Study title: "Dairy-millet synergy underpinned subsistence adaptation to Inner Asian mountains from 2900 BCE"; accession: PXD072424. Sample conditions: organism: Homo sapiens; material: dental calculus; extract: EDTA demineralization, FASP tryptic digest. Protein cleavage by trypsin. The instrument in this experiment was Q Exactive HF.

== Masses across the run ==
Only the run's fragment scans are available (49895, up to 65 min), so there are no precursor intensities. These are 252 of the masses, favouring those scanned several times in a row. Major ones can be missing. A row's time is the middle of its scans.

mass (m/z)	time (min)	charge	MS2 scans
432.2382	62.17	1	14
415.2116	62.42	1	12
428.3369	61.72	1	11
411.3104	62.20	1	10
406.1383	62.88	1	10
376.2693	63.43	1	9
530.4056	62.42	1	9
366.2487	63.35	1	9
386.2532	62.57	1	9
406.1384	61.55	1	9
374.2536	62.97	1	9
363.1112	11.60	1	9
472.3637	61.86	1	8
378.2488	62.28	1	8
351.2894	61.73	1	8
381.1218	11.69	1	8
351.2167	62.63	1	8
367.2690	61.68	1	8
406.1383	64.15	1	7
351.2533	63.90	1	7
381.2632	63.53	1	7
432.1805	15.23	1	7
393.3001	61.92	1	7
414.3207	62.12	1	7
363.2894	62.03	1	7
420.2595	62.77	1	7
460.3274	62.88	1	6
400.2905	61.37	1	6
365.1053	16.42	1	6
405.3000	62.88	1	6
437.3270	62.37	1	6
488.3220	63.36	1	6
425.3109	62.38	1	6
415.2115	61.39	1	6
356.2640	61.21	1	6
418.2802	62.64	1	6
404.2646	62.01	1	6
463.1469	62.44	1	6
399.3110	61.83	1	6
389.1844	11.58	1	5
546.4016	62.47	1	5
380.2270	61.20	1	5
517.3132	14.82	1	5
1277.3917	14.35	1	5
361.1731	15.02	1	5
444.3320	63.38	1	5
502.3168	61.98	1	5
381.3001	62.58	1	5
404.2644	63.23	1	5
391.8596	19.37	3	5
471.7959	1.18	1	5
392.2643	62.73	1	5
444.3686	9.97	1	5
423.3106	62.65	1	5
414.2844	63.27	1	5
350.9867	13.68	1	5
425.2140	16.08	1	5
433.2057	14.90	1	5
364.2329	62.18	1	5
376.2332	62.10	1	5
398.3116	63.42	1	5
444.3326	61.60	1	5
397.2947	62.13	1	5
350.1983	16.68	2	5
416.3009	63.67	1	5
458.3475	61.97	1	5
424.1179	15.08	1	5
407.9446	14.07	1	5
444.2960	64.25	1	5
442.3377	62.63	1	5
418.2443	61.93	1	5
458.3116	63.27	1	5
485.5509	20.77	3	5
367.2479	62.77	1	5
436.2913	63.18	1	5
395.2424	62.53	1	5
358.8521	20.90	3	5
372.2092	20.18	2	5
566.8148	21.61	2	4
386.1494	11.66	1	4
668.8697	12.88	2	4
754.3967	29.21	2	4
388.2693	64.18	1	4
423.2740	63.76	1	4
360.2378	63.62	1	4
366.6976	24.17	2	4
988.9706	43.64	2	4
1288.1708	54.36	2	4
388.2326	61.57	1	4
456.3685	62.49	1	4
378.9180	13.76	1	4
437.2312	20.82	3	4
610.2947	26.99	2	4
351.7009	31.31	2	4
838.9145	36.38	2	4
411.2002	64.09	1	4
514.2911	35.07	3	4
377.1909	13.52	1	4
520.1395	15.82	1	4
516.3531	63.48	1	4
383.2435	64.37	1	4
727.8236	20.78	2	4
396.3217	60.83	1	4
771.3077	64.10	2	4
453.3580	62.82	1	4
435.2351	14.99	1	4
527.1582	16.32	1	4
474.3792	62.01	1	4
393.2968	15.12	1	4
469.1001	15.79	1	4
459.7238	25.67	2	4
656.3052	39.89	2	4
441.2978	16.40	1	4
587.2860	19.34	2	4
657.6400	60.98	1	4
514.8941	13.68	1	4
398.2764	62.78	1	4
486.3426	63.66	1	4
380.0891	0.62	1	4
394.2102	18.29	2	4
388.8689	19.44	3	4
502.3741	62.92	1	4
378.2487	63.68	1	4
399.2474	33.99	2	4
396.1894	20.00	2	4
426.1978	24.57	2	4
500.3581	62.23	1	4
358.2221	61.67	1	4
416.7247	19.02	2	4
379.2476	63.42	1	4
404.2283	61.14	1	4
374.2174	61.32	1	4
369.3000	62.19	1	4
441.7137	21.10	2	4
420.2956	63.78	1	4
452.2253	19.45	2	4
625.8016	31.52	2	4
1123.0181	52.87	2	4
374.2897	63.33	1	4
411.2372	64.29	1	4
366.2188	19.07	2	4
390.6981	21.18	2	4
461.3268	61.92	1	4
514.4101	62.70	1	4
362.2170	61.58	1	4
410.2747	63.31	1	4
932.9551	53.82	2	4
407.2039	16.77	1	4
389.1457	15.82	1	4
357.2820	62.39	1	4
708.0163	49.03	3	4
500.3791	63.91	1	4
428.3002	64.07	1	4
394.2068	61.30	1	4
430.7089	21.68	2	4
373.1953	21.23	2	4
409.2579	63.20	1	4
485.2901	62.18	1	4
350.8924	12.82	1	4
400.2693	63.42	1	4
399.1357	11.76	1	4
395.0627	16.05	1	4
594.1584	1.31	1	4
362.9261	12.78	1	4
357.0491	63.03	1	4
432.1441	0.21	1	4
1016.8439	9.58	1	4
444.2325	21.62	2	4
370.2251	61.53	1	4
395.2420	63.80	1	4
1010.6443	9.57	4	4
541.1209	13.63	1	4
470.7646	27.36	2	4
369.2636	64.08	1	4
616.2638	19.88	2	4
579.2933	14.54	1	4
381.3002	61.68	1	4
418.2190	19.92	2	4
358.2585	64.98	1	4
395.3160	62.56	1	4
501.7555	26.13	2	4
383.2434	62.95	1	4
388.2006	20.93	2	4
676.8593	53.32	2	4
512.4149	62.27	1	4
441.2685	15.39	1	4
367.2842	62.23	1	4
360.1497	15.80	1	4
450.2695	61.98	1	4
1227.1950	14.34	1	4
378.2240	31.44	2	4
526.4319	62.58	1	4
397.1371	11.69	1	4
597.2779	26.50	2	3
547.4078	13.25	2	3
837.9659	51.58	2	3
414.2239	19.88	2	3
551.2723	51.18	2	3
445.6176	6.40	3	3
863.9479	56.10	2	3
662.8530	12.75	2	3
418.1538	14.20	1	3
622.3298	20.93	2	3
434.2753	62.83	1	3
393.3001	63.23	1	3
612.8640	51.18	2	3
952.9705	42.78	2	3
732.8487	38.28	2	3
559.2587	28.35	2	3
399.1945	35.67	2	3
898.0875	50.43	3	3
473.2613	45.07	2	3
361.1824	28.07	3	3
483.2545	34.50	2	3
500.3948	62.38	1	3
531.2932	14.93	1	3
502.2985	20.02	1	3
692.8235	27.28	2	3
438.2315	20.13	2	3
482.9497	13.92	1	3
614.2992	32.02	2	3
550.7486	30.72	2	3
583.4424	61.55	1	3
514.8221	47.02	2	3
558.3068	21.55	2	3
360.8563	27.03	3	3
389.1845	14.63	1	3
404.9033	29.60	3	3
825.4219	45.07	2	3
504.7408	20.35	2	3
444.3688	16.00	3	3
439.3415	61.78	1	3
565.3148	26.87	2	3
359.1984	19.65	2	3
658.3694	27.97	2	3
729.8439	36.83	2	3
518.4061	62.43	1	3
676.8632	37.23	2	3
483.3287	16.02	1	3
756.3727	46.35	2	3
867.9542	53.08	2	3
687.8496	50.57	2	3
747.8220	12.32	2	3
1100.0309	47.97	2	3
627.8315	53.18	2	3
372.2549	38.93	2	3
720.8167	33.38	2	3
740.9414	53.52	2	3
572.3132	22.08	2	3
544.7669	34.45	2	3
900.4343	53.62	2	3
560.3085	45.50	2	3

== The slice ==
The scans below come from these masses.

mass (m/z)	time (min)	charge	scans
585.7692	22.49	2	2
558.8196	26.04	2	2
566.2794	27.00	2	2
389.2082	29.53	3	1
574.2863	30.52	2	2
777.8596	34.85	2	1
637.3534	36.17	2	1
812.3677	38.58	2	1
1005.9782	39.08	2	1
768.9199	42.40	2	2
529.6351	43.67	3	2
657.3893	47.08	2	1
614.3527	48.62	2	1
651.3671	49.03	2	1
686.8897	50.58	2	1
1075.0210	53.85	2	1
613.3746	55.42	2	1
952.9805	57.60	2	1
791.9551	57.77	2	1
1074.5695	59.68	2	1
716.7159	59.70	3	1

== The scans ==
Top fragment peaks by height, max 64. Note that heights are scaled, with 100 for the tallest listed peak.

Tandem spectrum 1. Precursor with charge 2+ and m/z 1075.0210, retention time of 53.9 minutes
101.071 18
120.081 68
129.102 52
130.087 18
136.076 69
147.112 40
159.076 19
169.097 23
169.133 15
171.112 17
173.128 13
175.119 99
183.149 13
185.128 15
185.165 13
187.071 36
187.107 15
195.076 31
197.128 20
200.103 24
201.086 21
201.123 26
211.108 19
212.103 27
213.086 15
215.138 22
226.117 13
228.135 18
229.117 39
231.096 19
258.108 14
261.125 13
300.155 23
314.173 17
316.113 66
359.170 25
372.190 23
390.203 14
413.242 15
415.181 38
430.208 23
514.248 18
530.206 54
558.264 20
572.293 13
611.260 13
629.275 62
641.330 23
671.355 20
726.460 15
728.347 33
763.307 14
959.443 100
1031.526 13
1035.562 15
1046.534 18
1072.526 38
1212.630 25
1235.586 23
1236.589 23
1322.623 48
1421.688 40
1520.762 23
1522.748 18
ID: DAQ[Deamidated]VDVVVSYLPVGSEEADR [0.99]
Fragment ions: {"Imm-Y": 136.076, "a(2)": 159.076, "internal-VS-H2O": 169.097, "internal-PV-CO": 169.133, "y(1)": 175.119, "b(2)": 187.071, "internal-VS": 187.107, "internal-PV": 197.128, "internal-AQ[Deamidated]": 201.086, "internal-Q[Deamidated]V-CO": 201.123, "internal-Q[Deamidated]V": 229.117, "internal-AQ[Deamidated]V": 300.155, "internal-VDV": 314.173, "b(3)": 316.113, "b(4)": 415.181, "b(5)": 530.206, "b(6)-H2O": 611.260, "b(6)": 629.275, "b(7)": 728.347, "y(9)": 959.443, "y(10)": 1072.526, "y(11)": 1235.586, "y(11)+i": 1236.589, "y(12)": 1322.623, "y(13)": 1421.688, "y(14)": 1520.762}

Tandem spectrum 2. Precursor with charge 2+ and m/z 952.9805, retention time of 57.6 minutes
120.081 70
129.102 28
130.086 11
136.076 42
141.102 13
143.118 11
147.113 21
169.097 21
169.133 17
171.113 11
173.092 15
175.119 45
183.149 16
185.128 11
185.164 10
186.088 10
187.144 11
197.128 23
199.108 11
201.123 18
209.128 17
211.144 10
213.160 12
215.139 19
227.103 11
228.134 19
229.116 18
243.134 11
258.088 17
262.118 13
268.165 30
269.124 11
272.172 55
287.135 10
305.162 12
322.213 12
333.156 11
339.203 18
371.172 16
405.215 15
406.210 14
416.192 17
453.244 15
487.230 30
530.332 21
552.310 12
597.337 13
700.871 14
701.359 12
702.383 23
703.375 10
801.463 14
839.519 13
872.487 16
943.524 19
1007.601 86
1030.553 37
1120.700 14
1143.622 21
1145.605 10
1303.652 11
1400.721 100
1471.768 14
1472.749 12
ID: TAGGFAPC[Carbamidomethyl]LSAAVGDLIER [0.99]
Fragment ions: {"Imm-F": 120.081, "b(2)": 173.092, "y(1)": 175.119, "internal-AGG": 186.088, "internal-AVG": 228.134, "internal-GGF": 262.118, "b(4)-H2O": 269.124, "b(4)": 287.135, "internal-AGGF": 333.156, "internal-PC[Carbamidomethyl]L": 371.172, "b(5)-H2O": 416.192, "b(6)-H2O": 487.230, "y(4)": 530.332, "y(13)^2": 700.871, "y(6)": 702.383, "y(8)": 872.487, "y(9)": 943.524, "y(10)": 1030.553, "y(11)": 1143.622, "y(12)": 1303.652, "y(13)": 1400.721, "y(14)": 1471.768}

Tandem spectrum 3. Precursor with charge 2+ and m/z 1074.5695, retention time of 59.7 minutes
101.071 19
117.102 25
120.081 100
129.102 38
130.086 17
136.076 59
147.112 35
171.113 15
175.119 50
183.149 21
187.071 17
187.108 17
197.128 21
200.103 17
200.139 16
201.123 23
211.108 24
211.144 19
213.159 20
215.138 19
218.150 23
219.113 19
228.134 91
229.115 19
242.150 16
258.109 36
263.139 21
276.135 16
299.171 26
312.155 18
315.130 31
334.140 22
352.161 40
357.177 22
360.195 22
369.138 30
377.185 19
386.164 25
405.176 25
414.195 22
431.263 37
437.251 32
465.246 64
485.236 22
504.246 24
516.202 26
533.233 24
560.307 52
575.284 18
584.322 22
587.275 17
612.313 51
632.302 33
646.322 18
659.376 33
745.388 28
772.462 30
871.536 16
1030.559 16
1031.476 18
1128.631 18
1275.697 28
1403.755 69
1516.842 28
ID: VQADAFLGAFQEVLVENVAK [0.99]
Fragment ions: {"Imm-Q": 101.071, "Imm-F": 120.081, "y(1)-H2O": 129.102, "y(1)-NH3": 130.086, "y(1)": 147.112, "internal-LG": 171.113, "internal-AD": 187.071, "internal-QA": 200.103, "a(2)": 200.139, "y(2)-NH3": 201.123, "b(2)-NH3": 211.108, "internal-VL": 213.159, "y(2)": 218.150, "internal-AF": 219.113, "b(2)": 228.134, "internal-LGA": 242.150, "internal-QE": 258.109, "internal-FQ": 276.135, "b(3)": 299.171, "internal-QAD": 315.130, "internal-DAF": 334.140, "internal-QEV": 357.177, "internal-FQE": 405.176, "b(4)": 414.195, "y(4)": 431.263, "b(5)": 485.236, "internal-FQEV": 504.246, "y(5)": 560.307, "b(6)": 632.302, "y(6)": 659.376, "b(7)": 745.388, "y(7)": 772.462, "y(8)": 871.536, "y(10)": 1128.631, "y(11)": 1275.697, "y(13)": 1403.755, "y(14)": 1516.842}

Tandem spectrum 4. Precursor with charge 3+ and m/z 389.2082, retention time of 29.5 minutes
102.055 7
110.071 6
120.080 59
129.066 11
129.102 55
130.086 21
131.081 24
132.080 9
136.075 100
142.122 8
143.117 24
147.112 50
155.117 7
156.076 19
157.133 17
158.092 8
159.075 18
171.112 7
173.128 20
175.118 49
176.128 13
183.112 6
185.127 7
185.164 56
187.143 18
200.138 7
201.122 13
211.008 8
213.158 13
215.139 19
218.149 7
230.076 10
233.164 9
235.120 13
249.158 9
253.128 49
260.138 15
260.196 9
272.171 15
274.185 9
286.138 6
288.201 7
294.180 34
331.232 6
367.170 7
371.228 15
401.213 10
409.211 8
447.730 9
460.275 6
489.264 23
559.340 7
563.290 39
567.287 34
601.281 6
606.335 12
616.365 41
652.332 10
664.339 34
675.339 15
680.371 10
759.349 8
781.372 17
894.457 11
ID: LSADVIN[Deamidated]FSAK [0.80]
Fragment ions: {"Imm-F": 120.080, "y(1)-H2O": 129.102, "y(1)-NH3": 130.086, "y(1)": 147.112, "a(2)": 173.128, "b(2)-H2O": 183.112, "y(2)-H2O": 200.138, "b(2)": 201.122, "y(2)": 218.149, "internal-ADV": 286.138, "y(8)^2": 447.730, "y(8)": 894.457}

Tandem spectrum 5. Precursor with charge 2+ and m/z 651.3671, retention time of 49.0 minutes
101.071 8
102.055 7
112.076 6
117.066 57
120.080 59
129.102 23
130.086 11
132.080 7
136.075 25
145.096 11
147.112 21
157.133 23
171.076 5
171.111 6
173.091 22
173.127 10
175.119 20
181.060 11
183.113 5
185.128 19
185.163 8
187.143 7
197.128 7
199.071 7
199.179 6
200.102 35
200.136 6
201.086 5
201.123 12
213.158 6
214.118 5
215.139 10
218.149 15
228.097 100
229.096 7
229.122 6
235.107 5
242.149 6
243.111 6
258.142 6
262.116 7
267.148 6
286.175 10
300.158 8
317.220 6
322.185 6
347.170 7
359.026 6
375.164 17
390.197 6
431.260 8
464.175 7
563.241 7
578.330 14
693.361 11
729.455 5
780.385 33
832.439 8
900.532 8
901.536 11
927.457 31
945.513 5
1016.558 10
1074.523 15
ID: TAIALDTILNQ[Deamidated]K [0.60] or TAIALDTILN[Deamidated]QK [0.20]
Fragment ions (best match): {"y(1)-H2O": 129.102, "y(1)-NH3": 130.086, "a(2)": 145.096, "y(1)": 147.112, "b(2)": 173.091, "y(2)-H2O": 258.142, "b(3)": 286.175, "y(3)": 390.197, "y(7)": 832.439, "y(8)": 945.513, "y(9)": 1016.558}

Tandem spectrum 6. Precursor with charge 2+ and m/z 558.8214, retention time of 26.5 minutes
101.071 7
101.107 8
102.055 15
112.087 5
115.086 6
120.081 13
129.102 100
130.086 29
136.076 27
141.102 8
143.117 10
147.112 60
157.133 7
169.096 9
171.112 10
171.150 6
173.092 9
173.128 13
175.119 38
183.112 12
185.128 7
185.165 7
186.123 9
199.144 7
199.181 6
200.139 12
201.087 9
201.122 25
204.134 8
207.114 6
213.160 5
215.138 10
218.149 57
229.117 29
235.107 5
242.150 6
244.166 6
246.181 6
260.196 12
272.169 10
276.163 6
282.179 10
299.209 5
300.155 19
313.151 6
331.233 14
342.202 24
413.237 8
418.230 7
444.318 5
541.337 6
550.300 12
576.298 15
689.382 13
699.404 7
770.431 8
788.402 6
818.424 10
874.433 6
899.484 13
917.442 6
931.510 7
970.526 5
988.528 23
ID: GKLELSVDGAK [0.70] or GKLELSVGDAK [0.20]
Fragment ions (best match): {"Imm-K": 101.107, "Imm-E": 102.055, "y(1)-H2O": 129.102, "y(1)-NH3": 130.086, "y(1)": 147.112, "b(2)-NH3": 169.096, "b(2)": 186.123, "y(2)-H2O": 200.139, "y(2)-NH3": 201.122, "y(2)": 218.149, "b(3)-NH3": 282.179, "b(3)": 299.209, "b(5)": 541.337, "precursor-NH3^2": 550.300, "y(6)": 576.298, "y(7)": 689.382, "y(8)": 818.424, "b(9)": 899.484, "y(9)": 931.510, "b(10)": 970.526}

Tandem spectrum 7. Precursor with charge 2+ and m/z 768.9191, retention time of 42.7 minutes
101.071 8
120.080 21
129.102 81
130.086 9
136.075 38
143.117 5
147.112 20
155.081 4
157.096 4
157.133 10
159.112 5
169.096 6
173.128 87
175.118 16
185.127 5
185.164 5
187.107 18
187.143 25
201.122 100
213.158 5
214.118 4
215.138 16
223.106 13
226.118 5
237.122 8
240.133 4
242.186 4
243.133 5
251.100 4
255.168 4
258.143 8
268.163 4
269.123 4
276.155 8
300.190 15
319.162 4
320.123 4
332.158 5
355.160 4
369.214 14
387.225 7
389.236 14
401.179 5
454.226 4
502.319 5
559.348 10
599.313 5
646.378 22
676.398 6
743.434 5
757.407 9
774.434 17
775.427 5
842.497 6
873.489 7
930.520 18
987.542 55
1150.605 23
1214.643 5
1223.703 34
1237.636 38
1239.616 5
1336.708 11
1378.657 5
ID: SIVSYGGVQSGLLEK [0.99]
Fragment ions: {"Imm-Q": 101.071, "y(1)-H2O": 129.102, "y(1)-NH3": 130.086, "Imm-Y": 136.075, "y(1)": 147.112, "internal-GV": 157.096, "internal-VS-CO": 159.112, "internal-VS-H2O": 169.096, "a(2)": 173.128, "internal-IV-CO": 185.164, "internal-VS": 187.107, "b(2)": 201.122, "internal-IV": 213.158, "internal-GGV": 214.118, "internal-LE-CO": 215.138, "internal-SY-CO": 223.106, "internal-LE": 243.133, "internal-SY": 251.100, "y(2)-H2O": 258.143, "y(2)": 276.155, "b(3)": 300.190, "b(4)-H2O": 369.214, "b(4)": 387.225, "y(3)": 389.236, "y(4)": 502.319, "y(5)": 559.348, "y(6)": 646.378, "y(7)-NH3": 757.407, "y(7)": 774.434, "y(8)": 873.489, "y(9)": 930.520, "y(10)": 987.542, "y(11)": 1150.605, "y(12)": 1237.636, "y(13)": 1336.708}

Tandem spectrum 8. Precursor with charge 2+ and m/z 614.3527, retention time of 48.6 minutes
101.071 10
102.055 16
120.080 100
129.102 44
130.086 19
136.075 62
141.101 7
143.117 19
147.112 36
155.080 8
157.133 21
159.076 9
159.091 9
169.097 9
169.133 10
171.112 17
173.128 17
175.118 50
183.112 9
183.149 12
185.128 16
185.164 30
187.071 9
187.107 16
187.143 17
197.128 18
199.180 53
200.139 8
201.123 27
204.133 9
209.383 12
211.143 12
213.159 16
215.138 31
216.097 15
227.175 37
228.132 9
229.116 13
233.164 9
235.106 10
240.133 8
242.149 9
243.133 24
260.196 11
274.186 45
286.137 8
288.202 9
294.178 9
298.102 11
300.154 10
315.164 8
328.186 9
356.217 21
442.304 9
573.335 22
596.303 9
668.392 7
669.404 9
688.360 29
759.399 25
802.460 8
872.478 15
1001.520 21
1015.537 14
ID: LLELADALDVR [0.99]
Fragment ions: {"Imm-E": 102.055, "y(1)": 175.118, "a(2)": 199.180, "b(2)": 227.175, "y(2)": 274.186, "internal-LAD": 300.154, "internal-LDV": 328.186, "b(3)": 356.217, "y(5)": 573.335, "y(6)": 688.360, "y(7)": 759.399, "y(8)": 872.478, "y(9)": 1001.520}

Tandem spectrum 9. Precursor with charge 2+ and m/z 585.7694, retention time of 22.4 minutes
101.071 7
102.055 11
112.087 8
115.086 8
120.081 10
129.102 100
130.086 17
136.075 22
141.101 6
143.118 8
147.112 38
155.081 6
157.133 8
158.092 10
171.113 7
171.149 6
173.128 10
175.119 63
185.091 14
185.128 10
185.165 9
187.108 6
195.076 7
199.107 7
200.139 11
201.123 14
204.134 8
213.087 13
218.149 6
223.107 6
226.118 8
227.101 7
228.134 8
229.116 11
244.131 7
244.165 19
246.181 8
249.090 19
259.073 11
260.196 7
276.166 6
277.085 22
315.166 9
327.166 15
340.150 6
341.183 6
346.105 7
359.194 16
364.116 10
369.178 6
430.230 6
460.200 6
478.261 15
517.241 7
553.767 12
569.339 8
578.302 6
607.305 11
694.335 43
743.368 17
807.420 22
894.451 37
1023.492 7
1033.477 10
ID: M[Oxidation]ESLSETTTR [0.99]
Fragment ions: {"Imm-E": 102.055, "Imm-R-NH3": 112.087, "y(1)-NH3": 158.092, "y(1)": 175.119, "b(2)-CH4SO": 213.087, "a(2)": 249.090, "b(2)-H2O": 259.073, "y(2)": 276.166, "b(2)": 277.085, "b(3)-H2O": 346.105, "b(3)": 364.116, "y(4)": 478.261, "precursor-CH4SO^2": 553.767, "y(5)": 607.305, "y(6)": 694.335, "y(7)": 807.420, "y(8)": 894.451, "y(9)": 1023.492}

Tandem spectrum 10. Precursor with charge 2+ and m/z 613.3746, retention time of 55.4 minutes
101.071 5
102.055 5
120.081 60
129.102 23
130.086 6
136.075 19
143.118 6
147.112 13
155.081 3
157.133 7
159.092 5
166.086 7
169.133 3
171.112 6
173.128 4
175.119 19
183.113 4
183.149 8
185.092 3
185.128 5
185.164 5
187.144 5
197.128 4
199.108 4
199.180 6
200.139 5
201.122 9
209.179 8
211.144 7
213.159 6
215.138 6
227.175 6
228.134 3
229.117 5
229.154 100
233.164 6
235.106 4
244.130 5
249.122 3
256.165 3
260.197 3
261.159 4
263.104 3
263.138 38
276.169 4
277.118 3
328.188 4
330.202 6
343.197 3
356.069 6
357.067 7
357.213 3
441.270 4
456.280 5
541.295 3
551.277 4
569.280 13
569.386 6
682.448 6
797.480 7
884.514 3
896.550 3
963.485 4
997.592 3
ID: KDVLLIDVTPL [0.99]
Fragment ions: {"y(2)-H2O": 211.144, "y(2)": 229.154, "b(2)": 244.130, "internal-DVL": 328.188, "y(3)": 330.202, "b(3)": 343.197, "internal-DVLL": 441.270, "b(4)": 456.280, "b(6)": 682.448, "b(7)": 797.480, "b(8)": 896.550, "b(9)": 997.592}

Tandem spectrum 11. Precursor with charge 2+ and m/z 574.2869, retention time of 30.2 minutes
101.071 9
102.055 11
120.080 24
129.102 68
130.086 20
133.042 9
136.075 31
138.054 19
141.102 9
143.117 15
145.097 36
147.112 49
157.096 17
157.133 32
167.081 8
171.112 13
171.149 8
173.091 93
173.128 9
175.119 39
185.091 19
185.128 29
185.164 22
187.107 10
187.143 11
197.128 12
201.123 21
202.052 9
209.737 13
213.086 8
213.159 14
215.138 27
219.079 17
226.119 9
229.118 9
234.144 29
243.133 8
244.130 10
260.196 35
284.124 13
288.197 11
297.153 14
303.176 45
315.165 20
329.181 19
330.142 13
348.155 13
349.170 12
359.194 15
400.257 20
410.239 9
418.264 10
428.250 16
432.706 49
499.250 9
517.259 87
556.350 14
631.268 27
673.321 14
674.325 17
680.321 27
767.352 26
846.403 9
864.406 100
ID: AM[Oxidation]IALDGTPN[Deamidated]K [0.50]
Fragment ions: {"y(1)-H2O": 129.102, "y(1)-NH3": 130.086, "y(1)": 147.112, "b(2)": 219.079, "y(2)-H2O": 244.130, "y(3)": 359.194, "y(5)-H2O": 499.250, "y(5)": 517.259}

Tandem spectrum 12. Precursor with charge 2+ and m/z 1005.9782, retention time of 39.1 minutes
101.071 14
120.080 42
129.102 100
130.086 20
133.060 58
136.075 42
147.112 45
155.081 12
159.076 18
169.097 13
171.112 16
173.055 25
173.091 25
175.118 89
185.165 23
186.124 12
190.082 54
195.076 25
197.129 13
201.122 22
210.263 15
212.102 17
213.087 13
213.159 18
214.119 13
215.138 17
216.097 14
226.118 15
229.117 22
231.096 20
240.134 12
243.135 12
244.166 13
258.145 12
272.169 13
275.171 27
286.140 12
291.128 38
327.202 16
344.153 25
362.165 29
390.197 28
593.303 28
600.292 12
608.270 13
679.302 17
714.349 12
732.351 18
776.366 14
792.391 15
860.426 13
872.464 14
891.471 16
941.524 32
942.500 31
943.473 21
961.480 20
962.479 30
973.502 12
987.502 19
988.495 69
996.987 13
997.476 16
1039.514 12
ID: IKEGLTETTFEEDGVATGN [0.90]
Fragment ions: {"Imm-F": 120.080, "y(1)": 133.060, "y(2)-NH3": 173.055, "y(2)": 190.082, "y(3)": 291.128, "y(4)-H2O": 344.153, "y(4)": 362.165, "b(8)": 872.464}

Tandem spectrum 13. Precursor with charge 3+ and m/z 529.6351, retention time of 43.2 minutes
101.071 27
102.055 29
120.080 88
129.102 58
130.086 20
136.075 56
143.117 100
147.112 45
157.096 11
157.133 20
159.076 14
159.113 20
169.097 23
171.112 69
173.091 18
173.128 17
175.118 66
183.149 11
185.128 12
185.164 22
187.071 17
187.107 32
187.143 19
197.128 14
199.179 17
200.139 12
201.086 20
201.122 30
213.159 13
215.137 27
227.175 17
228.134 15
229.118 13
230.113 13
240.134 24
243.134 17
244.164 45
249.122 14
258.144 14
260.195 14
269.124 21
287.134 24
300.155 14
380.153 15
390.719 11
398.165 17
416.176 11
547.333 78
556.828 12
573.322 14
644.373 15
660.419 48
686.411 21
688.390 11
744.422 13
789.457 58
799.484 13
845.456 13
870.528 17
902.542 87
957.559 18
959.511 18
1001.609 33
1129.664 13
ID: GEIAAGSVLATITDIR [0.35] or VWTITSVRAETVPK [0.10]
Fragment ions (best match): {"Imm-E": 102.055, "a(2)": 159.076, "y(1)": 175.118, "b(2)": 187.071, "b(3)": 300.155, "y(11)^2": 573.322, "y(13)^2": 644.373, "y(7)": 789.457, "y(8)": 902.542, "y(9)": 1001.609}

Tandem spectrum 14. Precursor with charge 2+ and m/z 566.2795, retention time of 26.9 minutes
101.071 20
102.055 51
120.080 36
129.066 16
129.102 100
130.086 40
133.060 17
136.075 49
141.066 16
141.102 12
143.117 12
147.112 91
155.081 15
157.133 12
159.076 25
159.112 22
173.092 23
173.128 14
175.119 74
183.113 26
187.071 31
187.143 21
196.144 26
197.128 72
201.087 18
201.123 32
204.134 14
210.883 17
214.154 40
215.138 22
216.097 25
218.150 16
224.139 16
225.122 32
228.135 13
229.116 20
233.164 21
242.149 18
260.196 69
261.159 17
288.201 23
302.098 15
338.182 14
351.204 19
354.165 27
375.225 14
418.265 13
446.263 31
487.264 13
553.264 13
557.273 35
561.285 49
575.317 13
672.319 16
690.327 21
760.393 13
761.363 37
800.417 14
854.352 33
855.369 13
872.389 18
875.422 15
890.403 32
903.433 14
ID: QLEAEN[Deamidated]ADLK [0.99]
Fragment ions: {"a(1)": 101.071, "Imm-E": 102.055, "y(1)-H2O": 129.102, "y(1)-NH3": 130.086, "y(1)": 147.112, "a(2)": 214.154, "b(2)-H2O": 224.139, "b(2)-NH3": 225.122, "b(2)": 242.149, "y(2)": 260.196, "internal-N[Deamidated]AD": 302.098, "b(3)-NH3": 354.165, "y(3)": 375.225, "y(4)": 446.263, "b(5)-H2O": 553.264, "precursor-H2O^2": 557.273, "y(5)": 561.285, "y(6)-H2O": 672.319, "y(6)": 690.327, "y(7)": 761.363, "b(8)-H2O": 854.352, "y(8)-H2O": 872.389, "y(8)": 890.403}

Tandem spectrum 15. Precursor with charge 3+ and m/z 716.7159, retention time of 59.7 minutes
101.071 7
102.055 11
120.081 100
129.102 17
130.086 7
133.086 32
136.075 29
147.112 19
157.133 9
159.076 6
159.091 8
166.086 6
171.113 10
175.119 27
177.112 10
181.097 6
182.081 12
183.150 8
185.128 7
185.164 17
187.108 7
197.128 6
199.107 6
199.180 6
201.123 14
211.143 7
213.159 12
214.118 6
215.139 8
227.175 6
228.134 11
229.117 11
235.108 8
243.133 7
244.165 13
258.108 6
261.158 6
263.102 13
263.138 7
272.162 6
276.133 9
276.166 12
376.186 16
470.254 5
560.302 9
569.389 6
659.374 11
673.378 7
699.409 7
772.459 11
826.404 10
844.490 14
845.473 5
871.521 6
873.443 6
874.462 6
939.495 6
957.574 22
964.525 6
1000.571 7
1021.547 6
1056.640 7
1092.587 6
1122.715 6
The same neutral mass as scan 3, in a different charge state and at about the same time. Shared peaks include that scan's b(2), y(1), y(5), y(6), y(7) and y(8).
ID: VQADAFLGAFQEVLVENVAK [0.90]
Fragment ions: {"Imm-Q": 101.071, "Imm-E": 102.055, "Imm-F": 120.081, "y(1)-H2O": 129.102, "y(1)-NH3": 130.086, "y(1)": 147.112, "y(2)-NH3": 201.123, "b(2)": 228.134, "internal-ADA": 258.108, "internal-GAF": 276.133, "y(5)": 560.302, "y(6)": 659.374, "y(7)": 772.459, "y(8)": 871.521, "b(9)": 873.443, "y(9)": 1000.571}

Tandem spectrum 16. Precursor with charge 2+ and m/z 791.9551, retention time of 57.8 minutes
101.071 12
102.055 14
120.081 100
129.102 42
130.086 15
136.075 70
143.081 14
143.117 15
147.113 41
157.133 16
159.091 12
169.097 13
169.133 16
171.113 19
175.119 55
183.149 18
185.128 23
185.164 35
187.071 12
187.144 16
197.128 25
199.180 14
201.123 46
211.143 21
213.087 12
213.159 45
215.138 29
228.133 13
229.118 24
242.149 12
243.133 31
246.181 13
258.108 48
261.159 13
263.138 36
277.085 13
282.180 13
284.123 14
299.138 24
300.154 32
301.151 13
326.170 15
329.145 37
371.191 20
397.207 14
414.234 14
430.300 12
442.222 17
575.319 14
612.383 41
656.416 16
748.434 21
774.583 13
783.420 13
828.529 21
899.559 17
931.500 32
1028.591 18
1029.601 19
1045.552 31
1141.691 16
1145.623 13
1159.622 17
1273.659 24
ID: AADALLEAGVEIAIVK [0.99]
Fragment ions: {"Imm-E": 102.055, "y(1)-H2O": 129.102, "y(1)-NH3": 130.086, "b(2)": 143.081, "y(1)": 147.113, "y(2)": 246.181, "b(3)": 258.108, "a(4)": 301.151, "b(4)": 329.145, "a(5)": 414.234, "y(4)": 430.300, "b(5)": 442.222, "y(8)": 828.529, "y(9)": 899.559, "y(10)": 1028.591, "y(10)+i": 1029.601, "y(11)": 1141.691}

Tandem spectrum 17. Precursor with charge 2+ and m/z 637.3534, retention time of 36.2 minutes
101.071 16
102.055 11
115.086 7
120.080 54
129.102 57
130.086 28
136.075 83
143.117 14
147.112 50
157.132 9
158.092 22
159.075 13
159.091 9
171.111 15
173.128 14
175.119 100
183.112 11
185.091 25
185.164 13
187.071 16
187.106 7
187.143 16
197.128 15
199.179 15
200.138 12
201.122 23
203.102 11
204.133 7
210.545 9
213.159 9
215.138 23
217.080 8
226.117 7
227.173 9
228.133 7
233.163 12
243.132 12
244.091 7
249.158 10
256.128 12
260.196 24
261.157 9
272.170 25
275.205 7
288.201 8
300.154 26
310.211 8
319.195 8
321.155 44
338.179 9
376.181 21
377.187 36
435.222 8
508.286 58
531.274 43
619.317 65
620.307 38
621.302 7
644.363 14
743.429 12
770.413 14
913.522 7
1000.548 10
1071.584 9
ID: TTASGLVIPDTAK [0.99]
Fragment ions: {"y(1)-H2O": 129.102, "y(1)-NH3": 130.086, "y(1)": 147.112, "b(2)-H2O": 185.091, "y(2)-H2O": 200.138, "y(2)-NH3": 201.122, "b(2)": 203.102, "b(3)-H2O": 256.128, "y(3)": 319.195, "b(6)": 531.274, "y(6)": 644.363, "b(8)": 743.429, "y(9)": 913.522, "y(10)": 1000.548, "y(11)": 1071.584}

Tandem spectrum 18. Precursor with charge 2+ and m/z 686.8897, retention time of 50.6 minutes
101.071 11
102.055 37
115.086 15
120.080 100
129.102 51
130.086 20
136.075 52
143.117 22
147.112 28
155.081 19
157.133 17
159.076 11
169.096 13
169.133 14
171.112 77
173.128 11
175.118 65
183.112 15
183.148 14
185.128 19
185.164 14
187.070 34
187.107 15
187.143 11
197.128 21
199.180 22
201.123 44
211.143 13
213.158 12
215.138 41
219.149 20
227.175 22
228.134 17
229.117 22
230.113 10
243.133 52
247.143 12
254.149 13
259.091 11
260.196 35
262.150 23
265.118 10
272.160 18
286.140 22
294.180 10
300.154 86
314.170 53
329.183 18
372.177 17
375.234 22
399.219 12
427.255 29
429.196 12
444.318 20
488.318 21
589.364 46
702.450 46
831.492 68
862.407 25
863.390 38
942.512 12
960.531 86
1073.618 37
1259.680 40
ID: IGELEQ[Deamidated]LTIISR [0.99]
Fragment ions: {"Imm-E": 102.055, "a(2)": 143.117, "b(2)": 171.112, "y(1)": 175.118, "y(2)": 262.150, "a(3)": 272.160, "b(3)": 300.154, "internal-ELE": 372.177, "y(3)": 375.234, "internal-GELE": 429.196, "y(4)": 488.318, "y(5)": 589.364, "y(6)": 702.450, "y(7)": 831.492, "y(8)": 960.531, "y(9)": 1073.618, "y(11)": 1259.680}

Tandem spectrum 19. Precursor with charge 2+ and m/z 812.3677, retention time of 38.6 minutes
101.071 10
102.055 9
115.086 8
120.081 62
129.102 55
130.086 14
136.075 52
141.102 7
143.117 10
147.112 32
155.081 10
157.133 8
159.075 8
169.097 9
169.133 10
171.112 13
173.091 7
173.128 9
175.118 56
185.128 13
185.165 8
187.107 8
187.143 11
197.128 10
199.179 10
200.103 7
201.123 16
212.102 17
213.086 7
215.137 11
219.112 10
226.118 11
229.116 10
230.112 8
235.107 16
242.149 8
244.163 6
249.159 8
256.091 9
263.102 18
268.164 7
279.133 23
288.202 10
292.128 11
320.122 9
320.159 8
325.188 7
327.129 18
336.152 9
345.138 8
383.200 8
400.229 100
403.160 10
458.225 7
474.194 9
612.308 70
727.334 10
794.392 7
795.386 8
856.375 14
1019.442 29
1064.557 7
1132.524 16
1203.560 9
ID: FDGTALYEDPDPQR [0.99]
Fragment ions: {"Imm-Q": 101.071, "Imm-E": 102.055, "Imm-F": 120.081, "Imm-Y": 136.075, "internal-TA-H2O": 155.081, "internal-AL-CO": 157.133, "internal-GT": 159.075, "internal-TA": 173.091, "y(1)": 175.118, "internal-AL": 185.128, "internal-GTA-H2O": 212.102, "internal-DP": 213.086, "internal-PQ": 226.118, "internal-GTA": 230.112, "a(2)": 235.107, "b(2)": 263.102, "a(3)": 292.128, "b(3)": 320.122, "internal-DGTA": 345.138, "y(3)-NH3": 383.200, "y(3)": 400.229, "b(4)-H2O": 403.160, "b(5)-H2O": 474.194, "y(5)": 612.308, "y(6)": 727.334, "y(7)": 856.375, "y(8)": 1019.442, "y(9)": 1132.524, "y(10)": 1203.560}

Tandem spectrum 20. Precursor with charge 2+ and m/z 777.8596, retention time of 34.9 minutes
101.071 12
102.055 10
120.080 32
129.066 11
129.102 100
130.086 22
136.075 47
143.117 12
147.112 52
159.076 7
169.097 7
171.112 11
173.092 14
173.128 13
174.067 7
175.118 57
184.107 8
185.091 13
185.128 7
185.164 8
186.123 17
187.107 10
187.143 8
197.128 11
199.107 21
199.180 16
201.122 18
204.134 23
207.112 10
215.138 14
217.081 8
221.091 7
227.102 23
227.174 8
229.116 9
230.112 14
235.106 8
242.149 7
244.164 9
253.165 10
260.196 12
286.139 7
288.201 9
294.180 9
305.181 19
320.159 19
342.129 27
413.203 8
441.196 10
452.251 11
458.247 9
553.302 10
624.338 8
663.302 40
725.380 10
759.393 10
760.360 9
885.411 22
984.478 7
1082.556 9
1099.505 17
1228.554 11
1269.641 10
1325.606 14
ID: GATPEDVC[Carbamidomethyl]TATFTGK [0.99]
Fragment ions: {"a(2)": 101.071, "Imm-E": 102.055, "Imm-F": 120.080, "b(2)": 129.066, "y(1)-H2O": 129.102, "y(1)-NH3": 130.086, "y(1)": 147.112, "y(2)-H2O": 186.123, "y(2)-NH3": 187.107, "y(2)": 204.134, "b(3)": 230.112, "y(3)": 305.181, "internal-ATF": 320.159, "internal-PED": 342.129, "internal-PEDV": 441.196, "y(4)": 452.251, "y(5)": 553.302, "y(6)": 624.338, "y(12)^2": 663.302, "y(7)": 725.380, "y(8)": 885.411, "y(9)": 984.478, "y(10)": 1099.505, "y(11)": 1228.554, "y(12)": 1325.606}

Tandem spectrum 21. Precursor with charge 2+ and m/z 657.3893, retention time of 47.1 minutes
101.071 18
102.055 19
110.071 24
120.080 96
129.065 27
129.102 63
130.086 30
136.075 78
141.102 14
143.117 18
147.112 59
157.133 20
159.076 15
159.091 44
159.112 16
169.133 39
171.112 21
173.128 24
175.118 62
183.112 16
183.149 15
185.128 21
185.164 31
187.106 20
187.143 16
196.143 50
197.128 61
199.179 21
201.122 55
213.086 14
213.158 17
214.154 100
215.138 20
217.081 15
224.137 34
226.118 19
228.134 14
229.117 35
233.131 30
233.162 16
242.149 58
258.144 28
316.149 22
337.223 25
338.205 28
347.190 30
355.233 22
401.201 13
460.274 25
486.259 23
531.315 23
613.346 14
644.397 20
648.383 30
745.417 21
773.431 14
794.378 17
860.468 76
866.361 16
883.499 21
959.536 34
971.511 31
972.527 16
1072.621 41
ID: QILVSELALAEK [0.99]
Fragment ions: {"a(1)": 101.071, "Imm-E": 102.055, "y(1)-H2O": 129.102, "y(1)-NH3": 130.086, "y(1)": 147.112, "a(2)": 214.154, "b(2)-H2O": 224.137, "b(2)": 242.149, "y(2)-H2O": 258.144, "internal-VSE": 316.149, "b(3)-H2O": 337.223, "b(3)-NH3": 338.205, "y(3)": 347.190, "b(3)": 355.233, "internal-SELA": 401.201, "y(4)": 460.274, "y(5)": 531.315, "y(6)": 644.397, "precursor-H2O^2": 648.383, "y(7)": 773.431, "y(8)": 860.468, "y(9)": 959.536, "y(10)": 1072.621}

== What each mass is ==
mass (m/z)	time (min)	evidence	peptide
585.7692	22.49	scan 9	M[Oxidation]ESLSETTTR
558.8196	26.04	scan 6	GKLELSVDGAK (uncertain)
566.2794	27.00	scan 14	QLEAEN[Deamidated]ADLK
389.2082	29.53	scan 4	LSADVIN[Deamidated]FSAK (uncertain)
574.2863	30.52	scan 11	AM[Oxidation]IALDGTPN[Deamidated]K (only a guess)
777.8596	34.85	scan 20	GATPEDVC[Carbamidomethyl]TATFTGK
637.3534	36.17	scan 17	TTASGLVIPDTAK
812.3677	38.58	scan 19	FDGTALYEDPDPQR
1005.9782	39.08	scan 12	IKEGLTETTFEEDGVATGN
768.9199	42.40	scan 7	SIVSYGGVQSGLLEK
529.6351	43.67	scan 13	GEIAAGSVLATITDIR (only a guess)
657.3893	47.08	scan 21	QILVSELALAEK
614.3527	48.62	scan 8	LLELADALDVR
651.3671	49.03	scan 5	TAIALDTILNQ[Deamidated]K (site uncertain)
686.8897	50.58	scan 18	IGELEQ[Deamidated]LTIISR
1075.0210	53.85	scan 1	DAQ[Deamidated]VDVVVSYLPVGSEEADR
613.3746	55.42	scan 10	KDVLLIDVTPL
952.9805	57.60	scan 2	TAGGFAPC[Carbamidomethyl]LSAAVGDLIER
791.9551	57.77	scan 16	AADALLEAGVEIAIVK
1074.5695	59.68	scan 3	VQADAFLGAFQEVLVENVAK
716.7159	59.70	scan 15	VQADAFLGAFQEVLVENVAK